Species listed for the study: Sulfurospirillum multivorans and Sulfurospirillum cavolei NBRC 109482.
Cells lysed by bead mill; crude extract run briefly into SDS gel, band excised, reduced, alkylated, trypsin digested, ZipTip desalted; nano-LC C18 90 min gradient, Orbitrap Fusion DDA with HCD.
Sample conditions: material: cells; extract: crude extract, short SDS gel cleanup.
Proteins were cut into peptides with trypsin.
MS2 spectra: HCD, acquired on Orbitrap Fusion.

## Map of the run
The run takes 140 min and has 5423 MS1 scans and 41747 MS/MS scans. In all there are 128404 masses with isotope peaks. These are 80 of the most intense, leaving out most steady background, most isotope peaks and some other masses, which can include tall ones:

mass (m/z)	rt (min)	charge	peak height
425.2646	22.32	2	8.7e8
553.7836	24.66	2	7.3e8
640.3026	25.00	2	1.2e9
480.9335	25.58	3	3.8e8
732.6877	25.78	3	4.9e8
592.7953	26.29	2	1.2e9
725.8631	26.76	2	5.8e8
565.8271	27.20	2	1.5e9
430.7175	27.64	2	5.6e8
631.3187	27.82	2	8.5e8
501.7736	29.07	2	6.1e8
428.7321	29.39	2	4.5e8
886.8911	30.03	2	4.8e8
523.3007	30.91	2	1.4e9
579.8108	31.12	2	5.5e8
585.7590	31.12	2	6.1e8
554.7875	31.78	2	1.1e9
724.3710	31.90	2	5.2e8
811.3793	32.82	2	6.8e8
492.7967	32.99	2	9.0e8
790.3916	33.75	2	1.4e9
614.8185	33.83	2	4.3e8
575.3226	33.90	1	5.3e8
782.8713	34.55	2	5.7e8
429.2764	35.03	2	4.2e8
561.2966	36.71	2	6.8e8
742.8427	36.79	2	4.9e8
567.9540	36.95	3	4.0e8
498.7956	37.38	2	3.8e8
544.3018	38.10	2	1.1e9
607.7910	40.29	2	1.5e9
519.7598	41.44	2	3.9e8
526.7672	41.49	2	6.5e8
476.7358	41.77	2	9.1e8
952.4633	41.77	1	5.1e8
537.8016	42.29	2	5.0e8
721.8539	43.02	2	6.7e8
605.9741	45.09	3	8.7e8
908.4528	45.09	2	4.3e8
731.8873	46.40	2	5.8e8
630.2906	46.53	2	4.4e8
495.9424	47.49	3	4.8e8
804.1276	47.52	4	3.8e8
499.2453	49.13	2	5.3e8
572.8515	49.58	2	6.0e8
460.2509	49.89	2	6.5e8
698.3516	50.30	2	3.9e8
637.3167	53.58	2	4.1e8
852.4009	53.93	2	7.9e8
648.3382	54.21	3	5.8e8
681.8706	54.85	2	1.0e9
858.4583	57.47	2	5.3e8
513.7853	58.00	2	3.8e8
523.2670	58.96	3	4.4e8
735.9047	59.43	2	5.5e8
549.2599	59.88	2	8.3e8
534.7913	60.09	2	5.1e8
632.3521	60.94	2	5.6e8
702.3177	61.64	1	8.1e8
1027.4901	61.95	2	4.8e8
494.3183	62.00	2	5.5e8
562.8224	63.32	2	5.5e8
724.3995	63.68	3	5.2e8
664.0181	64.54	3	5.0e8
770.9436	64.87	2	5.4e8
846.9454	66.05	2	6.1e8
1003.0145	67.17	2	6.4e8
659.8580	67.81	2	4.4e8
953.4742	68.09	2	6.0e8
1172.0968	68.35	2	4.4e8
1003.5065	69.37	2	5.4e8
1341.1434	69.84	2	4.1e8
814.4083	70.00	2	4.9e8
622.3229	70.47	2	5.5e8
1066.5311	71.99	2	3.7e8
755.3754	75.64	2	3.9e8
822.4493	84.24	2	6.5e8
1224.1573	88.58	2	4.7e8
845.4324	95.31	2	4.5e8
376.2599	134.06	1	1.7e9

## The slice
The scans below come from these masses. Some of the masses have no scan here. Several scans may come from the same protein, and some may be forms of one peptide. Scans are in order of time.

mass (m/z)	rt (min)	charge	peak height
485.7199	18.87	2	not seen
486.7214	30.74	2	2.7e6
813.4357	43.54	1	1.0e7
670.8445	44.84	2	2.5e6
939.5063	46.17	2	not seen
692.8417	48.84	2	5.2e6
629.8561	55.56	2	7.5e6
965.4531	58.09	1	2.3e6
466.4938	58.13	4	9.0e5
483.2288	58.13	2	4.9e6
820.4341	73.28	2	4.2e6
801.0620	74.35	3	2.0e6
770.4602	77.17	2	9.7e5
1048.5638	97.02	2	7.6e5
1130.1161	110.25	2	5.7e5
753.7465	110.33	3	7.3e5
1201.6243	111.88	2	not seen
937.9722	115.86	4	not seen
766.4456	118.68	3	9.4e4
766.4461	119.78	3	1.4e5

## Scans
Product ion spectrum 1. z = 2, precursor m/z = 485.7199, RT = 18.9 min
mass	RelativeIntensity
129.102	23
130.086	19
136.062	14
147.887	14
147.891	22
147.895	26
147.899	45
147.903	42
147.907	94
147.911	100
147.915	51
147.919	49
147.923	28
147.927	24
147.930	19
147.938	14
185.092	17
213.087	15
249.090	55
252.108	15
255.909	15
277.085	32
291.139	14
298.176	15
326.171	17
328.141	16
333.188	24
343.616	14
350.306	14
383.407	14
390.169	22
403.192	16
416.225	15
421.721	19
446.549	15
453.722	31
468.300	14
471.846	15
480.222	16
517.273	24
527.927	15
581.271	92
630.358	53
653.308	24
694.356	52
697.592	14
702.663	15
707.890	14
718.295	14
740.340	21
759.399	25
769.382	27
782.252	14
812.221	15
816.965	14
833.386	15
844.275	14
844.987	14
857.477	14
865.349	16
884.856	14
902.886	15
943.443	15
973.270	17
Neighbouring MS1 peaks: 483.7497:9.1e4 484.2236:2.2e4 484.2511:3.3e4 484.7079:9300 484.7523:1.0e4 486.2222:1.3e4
Putative IDs:
1. M[+15.9949]EITM[+15.9949]SAR (prob. 99%)
From: LPP20 lipoprotein (SMUL_0398, A0AA86DYI5)
What each peak is:
581.271,y5
249.090,a2
630.358,y6-CH4SO
694.356,y6
277.085,b2
453.722,precursor-CH4SO(2+)
759.399,y7-CH4SO
333.188,y3
517.273,y5-CH4SO
390.169,b3
326.171,b3-CH4SO
403.192,y7-H2O(2+)
480.222,y4
416.225,y4-CH4SO
213.087,b2-CH4SO
291.139,y5(2+)

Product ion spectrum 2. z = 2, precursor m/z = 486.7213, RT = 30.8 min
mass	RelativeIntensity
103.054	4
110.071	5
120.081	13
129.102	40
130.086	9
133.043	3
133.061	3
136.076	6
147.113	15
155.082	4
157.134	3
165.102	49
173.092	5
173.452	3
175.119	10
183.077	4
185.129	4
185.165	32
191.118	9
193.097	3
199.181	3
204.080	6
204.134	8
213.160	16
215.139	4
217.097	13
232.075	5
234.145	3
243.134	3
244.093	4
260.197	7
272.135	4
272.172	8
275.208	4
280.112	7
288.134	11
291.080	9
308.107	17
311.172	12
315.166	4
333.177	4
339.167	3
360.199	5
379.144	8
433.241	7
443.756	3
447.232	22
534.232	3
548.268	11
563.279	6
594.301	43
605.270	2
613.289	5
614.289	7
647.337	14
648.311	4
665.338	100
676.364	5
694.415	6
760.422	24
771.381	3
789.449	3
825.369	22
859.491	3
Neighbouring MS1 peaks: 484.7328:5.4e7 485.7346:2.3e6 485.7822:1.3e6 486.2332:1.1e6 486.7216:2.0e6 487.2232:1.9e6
Putative IDs:
1. FC[+57.0215]AFSANR (prob. 99%)
From: Aminodeoxyfutalosine synthase (mqnE, A0AA86ANN0)
What each peak is:
665.338,y6
594.301,y5
447.232,y4
825.369,y7
308.107,b2
120.081,imm(F)
175.119,y1
379.144,b3
280.112,a2
360.199,y3
272.135,y2-NH3
648.311,y6-NH3
133.043,imm(C(cam))

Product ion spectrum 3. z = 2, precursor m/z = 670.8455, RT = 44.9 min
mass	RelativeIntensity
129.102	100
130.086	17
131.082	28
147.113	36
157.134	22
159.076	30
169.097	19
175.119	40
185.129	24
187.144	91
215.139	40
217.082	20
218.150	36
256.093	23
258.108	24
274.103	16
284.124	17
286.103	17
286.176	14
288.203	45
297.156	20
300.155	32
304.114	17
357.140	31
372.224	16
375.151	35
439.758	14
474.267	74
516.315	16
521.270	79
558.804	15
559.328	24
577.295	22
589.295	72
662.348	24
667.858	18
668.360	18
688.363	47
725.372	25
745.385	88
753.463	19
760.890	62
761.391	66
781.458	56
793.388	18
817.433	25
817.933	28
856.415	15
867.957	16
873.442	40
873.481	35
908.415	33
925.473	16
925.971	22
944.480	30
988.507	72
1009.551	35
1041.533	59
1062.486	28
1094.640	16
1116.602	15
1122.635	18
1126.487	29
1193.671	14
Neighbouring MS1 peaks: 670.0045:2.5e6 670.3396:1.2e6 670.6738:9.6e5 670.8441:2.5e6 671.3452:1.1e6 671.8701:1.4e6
Putative IDs:
1. LADPAQGGDLLDR (prob. 99%)
From: Flagellar biosynthesis protein FlhA (flhA, A0AA86AM47)
What each peak is:
745.385,y7
521.270,y10(2+)
1041.533,y10
688.363,y6
175.119,y1
873.442,y8
300.155,b3
944.480,y9
185.129,b2
157.134,a2
297.156,internal PAQ
284.124,internal ADP
516.315,y4
856.415,y8-NH3

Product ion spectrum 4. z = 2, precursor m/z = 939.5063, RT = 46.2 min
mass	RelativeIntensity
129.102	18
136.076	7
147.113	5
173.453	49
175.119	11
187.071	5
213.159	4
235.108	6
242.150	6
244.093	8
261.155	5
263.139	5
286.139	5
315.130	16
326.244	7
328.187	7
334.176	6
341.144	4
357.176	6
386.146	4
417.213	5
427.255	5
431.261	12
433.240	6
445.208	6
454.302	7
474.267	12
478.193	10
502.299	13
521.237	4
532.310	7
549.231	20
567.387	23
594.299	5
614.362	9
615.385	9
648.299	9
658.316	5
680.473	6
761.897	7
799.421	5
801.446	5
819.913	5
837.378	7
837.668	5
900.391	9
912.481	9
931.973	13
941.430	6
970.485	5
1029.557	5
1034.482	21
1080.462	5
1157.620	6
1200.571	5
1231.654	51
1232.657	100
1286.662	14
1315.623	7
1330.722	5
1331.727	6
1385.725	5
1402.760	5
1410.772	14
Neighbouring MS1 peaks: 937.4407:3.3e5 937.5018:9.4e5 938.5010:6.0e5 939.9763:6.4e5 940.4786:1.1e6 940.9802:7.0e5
Putative IDs: no reliable match

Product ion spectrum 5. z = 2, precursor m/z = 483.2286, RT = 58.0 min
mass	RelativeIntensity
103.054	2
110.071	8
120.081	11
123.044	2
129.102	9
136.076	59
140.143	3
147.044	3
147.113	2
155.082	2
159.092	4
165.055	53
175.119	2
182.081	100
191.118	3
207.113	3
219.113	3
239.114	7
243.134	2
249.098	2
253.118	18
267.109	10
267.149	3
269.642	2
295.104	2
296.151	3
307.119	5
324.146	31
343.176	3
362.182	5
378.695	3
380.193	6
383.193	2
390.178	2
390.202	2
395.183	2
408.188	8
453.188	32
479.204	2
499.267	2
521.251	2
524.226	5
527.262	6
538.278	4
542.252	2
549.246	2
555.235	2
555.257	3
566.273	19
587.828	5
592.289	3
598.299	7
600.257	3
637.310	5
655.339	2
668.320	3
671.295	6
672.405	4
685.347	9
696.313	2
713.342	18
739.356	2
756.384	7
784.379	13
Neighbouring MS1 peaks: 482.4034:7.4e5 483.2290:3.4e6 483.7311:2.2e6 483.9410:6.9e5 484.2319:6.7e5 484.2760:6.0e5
Putative IDs:
1. WHELFAY (prob. 85%)
From: LPP20 lipoprotein (SMUL_0398, A0AA86DYI5)
What each peak is:
182.081,y1
136.076,imm(Y)
453.188,b3
324.146,b2
566.273,b4
253.118,y2
713.342,b5
784.379,b6
120.081,imm(F)
267.109,internal HE
685.347,a5
110.071,imm(H)
756.384,a6
239.114,internal HE-CO
380.193,internal HEL
527.262,internal HELF
362.182,internal HEL-H2O
159.092,imm(W)
538.278,a4
296.151,a2
219.113,internal FA
191.118,internal FA-CO
390.202,internal ELF
249.098,internal HE-H2O
243.134,internal EL

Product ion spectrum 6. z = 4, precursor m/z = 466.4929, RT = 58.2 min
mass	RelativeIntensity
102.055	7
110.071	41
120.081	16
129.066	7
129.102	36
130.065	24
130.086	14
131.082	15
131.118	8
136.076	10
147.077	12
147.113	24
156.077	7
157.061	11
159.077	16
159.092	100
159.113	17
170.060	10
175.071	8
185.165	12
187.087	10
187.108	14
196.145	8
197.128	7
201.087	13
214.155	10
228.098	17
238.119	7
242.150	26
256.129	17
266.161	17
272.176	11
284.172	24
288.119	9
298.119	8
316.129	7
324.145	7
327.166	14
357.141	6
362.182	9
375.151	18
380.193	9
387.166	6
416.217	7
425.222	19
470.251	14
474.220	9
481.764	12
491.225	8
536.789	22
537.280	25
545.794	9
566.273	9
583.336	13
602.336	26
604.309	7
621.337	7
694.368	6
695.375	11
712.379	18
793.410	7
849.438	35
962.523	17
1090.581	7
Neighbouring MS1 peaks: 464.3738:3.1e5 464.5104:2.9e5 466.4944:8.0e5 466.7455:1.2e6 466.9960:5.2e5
Putative IDs:
1. VSSAEWLQIHELWHK (prob. 99%)
From: Aminodeoxyfutalosine synthase (mqnE, A0AA86ANN0)
What each peak is:
159.092,imm(W)
110.071,imm(H)
129.102,y1-H2O
849.438,y6
602.336,y9(2+)
242.150,internal LQ
537.280,y8-NH3(2+)
284.172,y2
147.113,y1
536.789,y8-H2O(2+)
425.222,y6(2+)
712.379,y5
375.151,internal SSAE
256.129,b3-H2O
962.523,y7
266.161,y2-H2O
159.113,a2
159.077,internal SA
131.082,internal SA-CO
187.108,b2
470.251,y3
327.166,b4-H2O
130.086,y1-NH3
201.087,internal AE
583.336,y4
481.764,y7(2+)
147.077,internal SS-CO
695.375,y10(2+)
157.061,internal SS-H2O
214.155,internal LQ-CO
380.193,internal IHE
362.182,internal IHE-H2O
566.273,internal HELW
545.794,y8(2+)
288.119,internal SAE
474.220,b5
175.071,internal SS
298.119,internal EW-H2O
324.145,internal WH
316.129,internal EW
416.217,y6-H2O(2+)
1090.581,y8
102.055,imm(E)
694.368,y5-H2O
387.166,internal AEW

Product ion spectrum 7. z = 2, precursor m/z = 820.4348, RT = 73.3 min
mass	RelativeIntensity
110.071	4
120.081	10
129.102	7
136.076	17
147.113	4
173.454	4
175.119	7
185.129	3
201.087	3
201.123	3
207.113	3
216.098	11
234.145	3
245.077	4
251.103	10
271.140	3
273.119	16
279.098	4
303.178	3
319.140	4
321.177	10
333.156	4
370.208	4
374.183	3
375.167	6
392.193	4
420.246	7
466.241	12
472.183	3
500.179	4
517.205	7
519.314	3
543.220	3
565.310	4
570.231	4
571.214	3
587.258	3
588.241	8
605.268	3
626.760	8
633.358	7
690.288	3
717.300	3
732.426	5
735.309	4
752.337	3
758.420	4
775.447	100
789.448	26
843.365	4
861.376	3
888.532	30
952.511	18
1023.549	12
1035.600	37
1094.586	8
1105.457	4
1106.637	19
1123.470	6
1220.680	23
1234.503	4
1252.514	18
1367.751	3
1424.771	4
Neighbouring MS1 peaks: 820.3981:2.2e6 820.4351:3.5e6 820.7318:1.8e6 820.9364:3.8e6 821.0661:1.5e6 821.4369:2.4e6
Putative IDs:
1. TNGFNAFIPLVYQR (prob. 99%)
From: Aminodeoxyfutalosine synthase (mqnE, A0AA86ANN0)
What each peak is:
775.447,y6
1035.600,y8
888.532,y7
1220.680,y10
1106.637,y9
136.076,imm(Y)
273.119,b3
466.241,y3
216.098,b2
120.081,imm(F)
588.241,b6-NH3
517.205,b5-NH3
175.119,y1
565.310,y4
1424.771,y12
333.156,internal FNA
319.140,internal NGF
735.309,b7-NH3
758.420,y6-NH3
605.268,b6
303.178,y2
1367.751,y11
752.337,b7
587.258,b6-H2O

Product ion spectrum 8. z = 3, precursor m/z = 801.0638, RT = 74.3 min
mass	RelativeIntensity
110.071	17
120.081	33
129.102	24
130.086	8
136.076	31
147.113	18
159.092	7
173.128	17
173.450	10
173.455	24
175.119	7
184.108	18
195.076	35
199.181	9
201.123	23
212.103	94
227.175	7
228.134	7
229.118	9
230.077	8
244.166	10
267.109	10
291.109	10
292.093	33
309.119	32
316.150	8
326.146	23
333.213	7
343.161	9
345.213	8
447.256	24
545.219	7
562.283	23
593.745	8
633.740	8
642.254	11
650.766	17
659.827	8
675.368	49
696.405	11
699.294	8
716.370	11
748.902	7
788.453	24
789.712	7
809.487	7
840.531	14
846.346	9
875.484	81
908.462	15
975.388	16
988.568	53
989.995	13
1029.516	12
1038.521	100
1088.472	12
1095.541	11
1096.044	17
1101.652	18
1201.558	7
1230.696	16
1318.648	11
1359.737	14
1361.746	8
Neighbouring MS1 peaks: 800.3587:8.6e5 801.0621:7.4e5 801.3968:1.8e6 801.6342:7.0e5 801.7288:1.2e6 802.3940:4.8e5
Putative IDs:
1. NPNPYTMSHEEILSILDNSVK (prob. 99%)
From: Aminodeoxyfutalosine synthase (mqnE, A0AA86ANN0)
What each peak is:
1038.521,y18(2+)
212.103,b2
875.484,y8
988.568,y9
675.368,y6
195.076,b2-NH3
309.119,b3-NH3
136.076,imm(Y)
788.453,y7
129.102,y1-H2O
447.256,y4
201.123,internal LS
562.283,y5
326.146,b3
184.108,a2
147.113,y1
1101.652,y10
110.071,imm(H)
1096.044,y19(2+)+i
650.766,b11(2+)
173.128,internal LS-CO
1230.696,y11
908.462,y16(2+)
1359.737,y12
989.995,y17(2+)
1029.516,y18-H2O(2+)
642.254,b11-NH3(2+)
1095.541,y19(2+)
267.109,internal HE
199.181,internal IL-CO
343.161,internal LDN
229.118,internal LD
230.077,internal DN
130.086,y1-NH3
333.213,y3
748.902,y13(2+)
227.175,internal IL

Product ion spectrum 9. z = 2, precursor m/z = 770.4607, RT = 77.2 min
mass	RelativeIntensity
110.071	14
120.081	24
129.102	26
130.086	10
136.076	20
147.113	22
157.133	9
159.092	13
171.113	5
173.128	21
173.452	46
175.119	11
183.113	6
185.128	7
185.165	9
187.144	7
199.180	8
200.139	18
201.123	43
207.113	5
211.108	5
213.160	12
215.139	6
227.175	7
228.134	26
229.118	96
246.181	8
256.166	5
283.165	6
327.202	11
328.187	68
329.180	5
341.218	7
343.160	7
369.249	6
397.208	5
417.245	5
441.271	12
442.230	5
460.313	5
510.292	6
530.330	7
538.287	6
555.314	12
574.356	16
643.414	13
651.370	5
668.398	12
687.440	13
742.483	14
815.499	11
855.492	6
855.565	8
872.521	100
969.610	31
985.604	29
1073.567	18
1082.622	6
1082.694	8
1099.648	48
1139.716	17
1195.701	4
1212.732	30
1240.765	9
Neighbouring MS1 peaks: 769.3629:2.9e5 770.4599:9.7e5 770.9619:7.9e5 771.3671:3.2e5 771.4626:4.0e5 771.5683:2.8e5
Putative IDs:
1. DLVLNIGQINTLVK (prob. 99%)
From: Flagellar biosynthesis protein FlhA (flhA, A0AA86AM47)
What each peak is:
872.521,y8
229.118,b2
328.187,b3
1099.648,y10
201.123,a2
1212.732,y11
985.604,y9
129.102,y1-H2O
228.134,internal LN
147.113,y1
200.139,internal LN-CO
574.356,y5
687.440,y6
213.160,internal LV
668.398,b6
441.271,b4
555.314,b5
327.202,internal VLN
815.499,y7
130.086,y1-NH3
185.165,internal LV-CO
246.181,y2
341.218,internal LNI
187.144,internal TL-CO
215.139,internal TL
538.287,b5-NH3
1082.622,y10-NH3
855.492,y8-NH3
460.313,y4
329.180,internal INT
171.113,internal IG
211.108,b2-H2O
651.370,b6-NH3
1195.701,y11-NH3
Probably co-isolated: EGNTGINLVLLIER (2+, m/z 770.94): y1 175.119, y3 417.245, y4 530.330, y5 643.414, y6 742.483, y7 855.565, y8 969.610, y9 1082.694, y10 1139.716, y11 1240.765

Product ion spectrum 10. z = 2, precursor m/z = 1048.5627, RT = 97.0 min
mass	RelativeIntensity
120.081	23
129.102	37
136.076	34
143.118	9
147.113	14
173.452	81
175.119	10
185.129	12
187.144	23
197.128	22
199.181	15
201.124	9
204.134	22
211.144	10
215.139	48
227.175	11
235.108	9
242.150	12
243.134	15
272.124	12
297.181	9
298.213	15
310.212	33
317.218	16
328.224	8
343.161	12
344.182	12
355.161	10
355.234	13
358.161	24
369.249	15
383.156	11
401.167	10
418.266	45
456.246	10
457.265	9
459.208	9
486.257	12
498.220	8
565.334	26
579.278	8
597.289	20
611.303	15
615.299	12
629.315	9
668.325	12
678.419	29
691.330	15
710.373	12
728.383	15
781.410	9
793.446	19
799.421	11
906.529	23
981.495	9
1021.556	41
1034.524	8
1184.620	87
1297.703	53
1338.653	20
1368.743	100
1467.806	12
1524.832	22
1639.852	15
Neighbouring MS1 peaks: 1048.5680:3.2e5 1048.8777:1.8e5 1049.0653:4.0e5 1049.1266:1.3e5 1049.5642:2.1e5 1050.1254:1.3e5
Putative IDs:
1. LTLEDGVALYDLDLFTLGK (prob. 99%)
From: Aminodeoxyfutalosine synthase (mqnE, A0AA86ANN0)
What each peak is:
1368.743,y12
1184.620,y10
1297.703,y11
215.139,b2
418.266,y4
1021.556,y9
129.102,y1-H2O
136.076,imm(Y)
310.212,b3-H2O
678.419,y6
565.334,y5
358.161,internal LED
120.081,imm(F)
187.144,a2
906.529,y8
204.134,y2
197.128,b2-H2O
1524.832,y14
793.446,y7
317.218,y3
243.134,internal LE
728.383,b7
611.303,b6-H2O
1639.852,y15
147.113,y1
344.182,internal TLE
1467.806,y13
185.129,internal AL
272.124,internal DGV
710.373,b7-H2O
343.161,internal DGVA
799.421,b8
401.167,internal EDGV
459.208,internal TLED
781.410,b8-H2O
629.315,b6
457.265,b4
328.224,b3

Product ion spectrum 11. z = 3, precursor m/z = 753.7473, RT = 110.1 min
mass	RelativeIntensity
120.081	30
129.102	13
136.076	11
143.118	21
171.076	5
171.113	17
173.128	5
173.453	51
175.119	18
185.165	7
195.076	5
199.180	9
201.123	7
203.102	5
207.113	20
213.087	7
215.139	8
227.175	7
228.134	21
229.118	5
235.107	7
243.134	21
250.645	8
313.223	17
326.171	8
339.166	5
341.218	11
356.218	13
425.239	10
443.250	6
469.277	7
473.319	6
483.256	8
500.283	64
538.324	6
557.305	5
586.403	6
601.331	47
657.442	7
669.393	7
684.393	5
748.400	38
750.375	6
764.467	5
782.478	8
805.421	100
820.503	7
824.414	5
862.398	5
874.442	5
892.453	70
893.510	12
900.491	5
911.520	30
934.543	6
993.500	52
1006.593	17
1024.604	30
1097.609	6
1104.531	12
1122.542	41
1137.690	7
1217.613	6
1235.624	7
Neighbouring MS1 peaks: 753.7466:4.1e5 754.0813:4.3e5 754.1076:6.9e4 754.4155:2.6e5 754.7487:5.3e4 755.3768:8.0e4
Putative IDs:
1. GLGLQSILELIETSGFTPVER (prob. 99%)
From: Aminodeoxyfutalosine synthase (mqnE, A0AA86ANN0)
What each peak is:
805.421,y7
892.453,y8
500.283,y4
993.500,y9
601.331,y5
1122.542,y10
748.400,y6
1024.604,b10
120.081,imm(F)
911.520,b9
143.118,a2
243.134,internal LE
228.134,b3
175.119,y1
313.223,a4
171.113,b2
1006.593,b10-H2O
356.218,internal ILE
1104.531,y10-H2O
893.510,b9-H2O
341.218,b4
199.180,internal IL-CO
215.139,internal LE-CO
782.478,b8
483.256,y4-NH3
250.645,y4(2+)
326.171,internal PVE
227.175,internal IL
201.123,internal SI
469.277,b5
1137.690,b11
1235.624,y11
669.393,b7
1217.613,y11-H2O
443.250,internal SILE
764.467,b8-H2O
173.128,internal SI-CO
874.442,y8-H2O
229.118,internal VE

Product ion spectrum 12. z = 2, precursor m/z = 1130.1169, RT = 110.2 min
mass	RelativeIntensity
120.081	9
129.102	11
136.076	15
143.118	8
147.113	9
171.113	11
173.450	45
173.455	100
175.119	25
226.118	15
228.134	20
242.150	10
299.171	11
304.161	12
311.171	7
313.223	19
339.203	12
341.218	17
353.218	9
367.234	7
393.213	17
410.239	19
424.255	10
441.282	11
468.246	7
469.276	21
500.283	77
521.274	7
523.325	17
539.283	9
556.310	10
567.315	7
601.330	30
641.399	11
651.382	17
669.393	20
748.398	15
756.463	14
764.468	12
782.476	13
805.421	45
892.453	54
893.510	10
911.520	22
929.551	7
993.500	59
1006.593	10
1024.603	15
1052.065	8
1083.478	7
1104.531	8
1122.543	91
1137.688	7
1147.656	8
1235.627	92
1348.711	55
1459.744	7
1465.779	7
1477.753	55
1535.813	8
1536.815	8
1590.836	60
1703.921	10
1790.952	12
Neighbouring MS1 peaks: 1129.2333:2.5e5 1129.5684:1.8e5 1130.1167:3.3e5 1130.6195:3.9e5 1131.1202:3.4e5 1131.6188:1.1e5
Same neutral mass as scan 11, in a different charge state and at about the same time. Recurring here: that scan's y4, y5, y6, y7, y8, y9, y10 and y11.
Putative IDs:
1. GLGLQSILELIETSGFTPVER (prob. 99%)
From: Aminodeoxyfutalosine synthase (mqnE, A0AA86ANN0)
What each peak is:
1235.627,y11
1122.543,y10
500.283,y4
1590.836,y14
993.500,y9
1477.753,y13
1348.711,y12
892.453,y8
805.421,y7
601.330,y5
175.119,y1
911.520,b9
469.276,b5
228.134,b3
669.393,b7
313.223,a4
651.382,b7-H2O
341.218,b4
1024.603,b10
748.398,y6
782.476,b8
764.468,b8-H2O
304.161,y2
1790.952,y16
641.399,a7
171.113,b2
299.171,internal GLQ
441.282,a5
893.510,b9-H2O
1006.593,b10-H2O
242.150,internal LQ
556.310,b6
1703.921,y15
120.081,imm(F)
539.283,b6-NH3
1104.531,y10-H2O
143.118,a2
1459.744,y13-H2O
1137.688,b11

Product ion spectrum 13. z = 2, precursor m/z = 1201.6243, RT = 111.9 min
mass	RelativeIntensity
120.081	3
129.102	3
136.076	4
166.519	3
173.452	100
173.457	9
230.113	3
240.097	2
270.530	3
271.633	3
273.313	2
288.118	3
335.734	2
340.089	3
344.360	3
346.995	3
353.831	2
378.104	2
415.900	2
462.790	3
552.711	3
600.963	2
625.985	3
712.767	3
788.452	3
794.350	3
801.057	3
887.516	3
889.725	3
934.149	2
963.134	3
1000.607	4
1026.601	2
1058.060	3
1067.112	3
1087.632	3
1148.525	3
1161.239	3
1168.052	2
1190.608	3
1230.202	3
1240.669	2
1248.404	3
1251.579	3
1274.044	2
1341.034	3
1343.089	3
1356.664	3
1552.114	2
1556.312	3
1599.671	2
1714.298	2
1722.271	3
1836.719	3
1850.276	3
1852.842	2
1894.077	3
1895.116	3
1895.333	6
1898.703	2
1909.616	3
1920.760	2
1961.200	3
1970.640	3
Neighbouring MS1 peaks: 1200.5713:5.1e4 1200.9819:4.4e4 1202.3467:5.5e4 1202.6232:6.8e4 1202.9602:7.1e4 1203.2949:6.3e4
Putative IDs: no peptide assigned

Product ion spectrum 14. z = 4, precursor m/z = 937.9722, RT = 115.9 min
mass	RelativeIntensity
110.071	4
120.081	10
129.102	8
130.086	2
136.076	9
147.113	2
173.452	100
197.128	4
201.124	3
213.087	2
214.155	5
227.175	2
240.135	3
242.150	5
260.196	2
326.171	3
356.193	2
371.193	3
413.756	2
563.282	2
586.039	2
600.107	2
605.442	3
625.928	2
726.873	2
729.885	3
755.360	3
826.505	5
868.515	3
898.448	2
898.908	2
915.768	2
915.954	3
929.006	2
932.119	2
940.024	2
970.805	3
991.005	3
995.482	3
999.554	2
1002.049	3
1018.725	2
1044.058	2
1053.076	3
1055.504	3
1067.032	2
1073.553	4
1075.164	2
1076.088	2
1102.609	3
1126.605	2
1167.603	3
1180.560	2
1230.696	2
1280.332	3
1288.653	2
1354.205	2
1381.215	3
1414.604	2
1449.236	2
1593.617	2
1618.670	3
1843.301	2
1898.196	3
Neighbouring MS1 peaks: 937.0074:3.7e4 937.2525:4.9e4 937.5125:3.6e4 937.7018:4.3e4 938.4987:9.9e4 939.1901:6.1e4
Putative IDs: no reliable match

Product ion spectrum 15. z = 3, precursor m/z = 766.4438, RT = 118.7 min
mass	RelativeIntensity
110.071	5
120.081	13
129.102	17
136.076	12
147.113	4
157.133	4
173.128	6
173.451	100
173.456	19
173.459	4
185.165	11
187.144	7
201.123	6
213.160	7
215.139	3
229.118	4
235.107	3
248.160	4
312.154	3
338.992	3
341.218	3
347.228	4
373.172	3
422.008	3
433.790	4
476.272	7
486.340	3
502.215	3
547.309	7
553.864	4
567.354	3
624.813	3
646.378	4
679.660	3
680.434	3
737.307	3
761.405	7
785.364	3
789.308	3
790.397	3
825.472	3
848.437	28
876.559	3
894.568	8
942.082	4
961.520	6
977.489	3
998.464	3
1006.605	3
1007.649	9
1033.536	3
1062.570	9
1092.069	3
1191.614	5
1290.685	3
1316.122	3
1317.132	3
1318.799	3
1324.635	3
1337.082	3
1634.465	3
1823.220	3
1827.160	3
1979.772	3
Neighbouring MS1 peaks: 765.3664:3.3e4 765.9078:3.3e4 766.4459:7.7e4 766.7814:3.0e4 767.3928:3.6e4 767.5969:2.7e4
Putative IDs:
1. IPIKDLLTIVETISDVAEVTK (prob. 99%)
From: Flagellar biosynthesis protein FlhA (flhA, A0AA86AM47)
What each peak is:
848.437,y8
129.102,y1-H2O
1007.649,b9
1062.570,y10
894.568,b8
761.405,y7
476.272,y4
547.309,y5
961.520,y9
1191.614,y11
347.228,y3
147.113,y1
553.864,b10(2+)
248.160,y2
646.378,y6
680.434,b6
373.172,internal SDVA
876.559,b8-H2O
1318.799,b12-H2O
567.354,b5
1290.685,y12

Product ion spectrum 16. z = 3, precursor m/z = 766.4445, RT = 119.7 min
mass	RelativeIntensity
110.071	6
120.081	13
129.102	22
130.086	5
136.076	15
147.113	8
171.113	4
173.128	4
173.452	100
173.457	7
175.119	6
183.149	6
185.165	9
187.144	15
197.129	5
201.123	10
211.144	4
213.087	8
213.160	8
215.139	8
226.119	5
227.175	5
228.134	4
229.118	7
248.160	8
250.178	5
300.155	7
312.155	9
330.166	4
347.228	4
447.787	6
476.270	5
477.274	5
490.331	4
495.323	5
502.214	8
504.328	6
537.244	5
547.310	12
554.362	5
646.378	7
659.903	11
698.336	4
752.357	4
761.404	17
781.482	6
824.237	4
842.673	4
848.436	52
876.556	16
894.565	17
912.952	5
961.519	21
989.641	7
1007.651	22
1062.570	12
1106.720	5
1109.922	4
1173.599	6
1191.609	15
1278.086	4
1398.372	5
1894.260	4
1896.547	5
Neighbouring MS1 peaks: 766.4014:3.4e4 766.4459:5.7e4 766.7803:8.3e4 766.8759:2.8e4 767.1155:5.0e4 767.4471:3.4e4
The same precursor as scan 15. Recurring here: scan 15's y4, y5, y6, y7, y8, y9, y10 and y11.
Putative IDs:
1. IPIKDLLTIVETISDVAEVTK (prob. 99%)
From: Flagellar biosynthesis protein FlhA (flhA, A0AA86AM47)
What each peak is:
848.436,y8
1007.651,b9
129.102,y1-H2O
961.519,y9
894.565,b8
761.404,y7
876.556,b8-H2O
1191.609,y11
187.144,internal LT-CO
1062.570,y10
547.310,y5
659.903,b12-H2O(2+)
201.123,internal IS
185.165,internal IV-CO
312.155,internal VET-H2O
213.160,internal IV
248.160,y2
215.139,internal LT
147.113,y1
229.118,internal DL
646.378,y6
989.641,b9-H2O
300.155,internal VAE
504.328,b9(2+)
183.149,a2
447.787,b8(2+)
1173.599,y11-H2O
495.323,b9-H2O(2+)
197.129,internal LT-H2O
130.086,y1-NH3
227.175,internal LL
476.270,y4
1106.720,b10
330.166,internal VET
173.128,internal IS-CO
211.144,b2
171.113,internal VA
347.228,y3

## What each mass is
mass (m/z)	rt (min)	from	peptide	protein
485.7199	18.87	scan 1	M[+15.9949]EITM[+15.9949]SAR	LPP20 lipoprotein (A0AA86DYI5)
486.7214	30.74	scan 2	FC[+57.0215]AFSANR	mqnE
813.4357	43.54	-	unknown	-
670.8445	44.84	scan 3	LADPAQGGDLLDR	flhA
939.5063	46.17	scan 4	unknown	-
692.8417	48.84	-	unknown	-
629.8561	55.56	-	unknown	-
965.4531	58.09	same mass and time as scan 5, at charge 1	WHELFAY	LPP20 lipoprotein (A0AA86DYI5)
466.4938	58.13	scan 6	VSSAEWLQIHELWHK	mqnE
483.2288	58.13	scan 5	WHELFAY	LPP20 lipoprotein (A0AA86DYI5)
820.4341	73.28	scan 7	TNGFNAFIPLVYQR	mqnE
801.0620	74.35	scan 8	NPNPYTMSHEEILSILDNSVK	mqnE
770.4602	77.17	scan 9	DLVLNIGQINTLVK	flhA
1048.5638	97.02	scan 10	LTLEDGVALYDLDLFTLGK	mqnE
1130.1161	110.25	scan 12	GLGLQSILELIETSGFTPVER	mqnE
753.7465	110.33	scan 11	GLGLQSILELIETSGFTPVER	mqnE
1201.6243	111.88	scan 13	unknown	-
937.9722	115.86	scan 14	unknown	-
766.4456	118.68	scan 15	IPIKDLLTIVETISDVAEVTK	flhA
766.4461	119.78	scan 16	IPIKDLLTIVETISDVAEVTK	flhA

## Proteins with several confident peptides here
- Scans 1 and 5: 2 peptides of LPP20 lipoprotein (SMUL_0398, A0AA86DYI5). These scans cover residues 130-137 and 139-145 of its 145 residues.
- Scans 2, 6, 7, 8, 10, 11 and 12: 6 peptides of Aminodeoxyfutalosine synthase (mqnE, A0AA86ANN0). These scans cover residues 13-31, 65-72, 74-94, 187-201, 235-248 and 324-344 of its 354 residues.
- Scans 3, 9, 15 and 16: 3 peptides of Flagellar biosynthesis protein FlhA (flhA, A0AA86AM47). These scans cover residues 405-417, 579-599 and 652-665 of its 730 residues.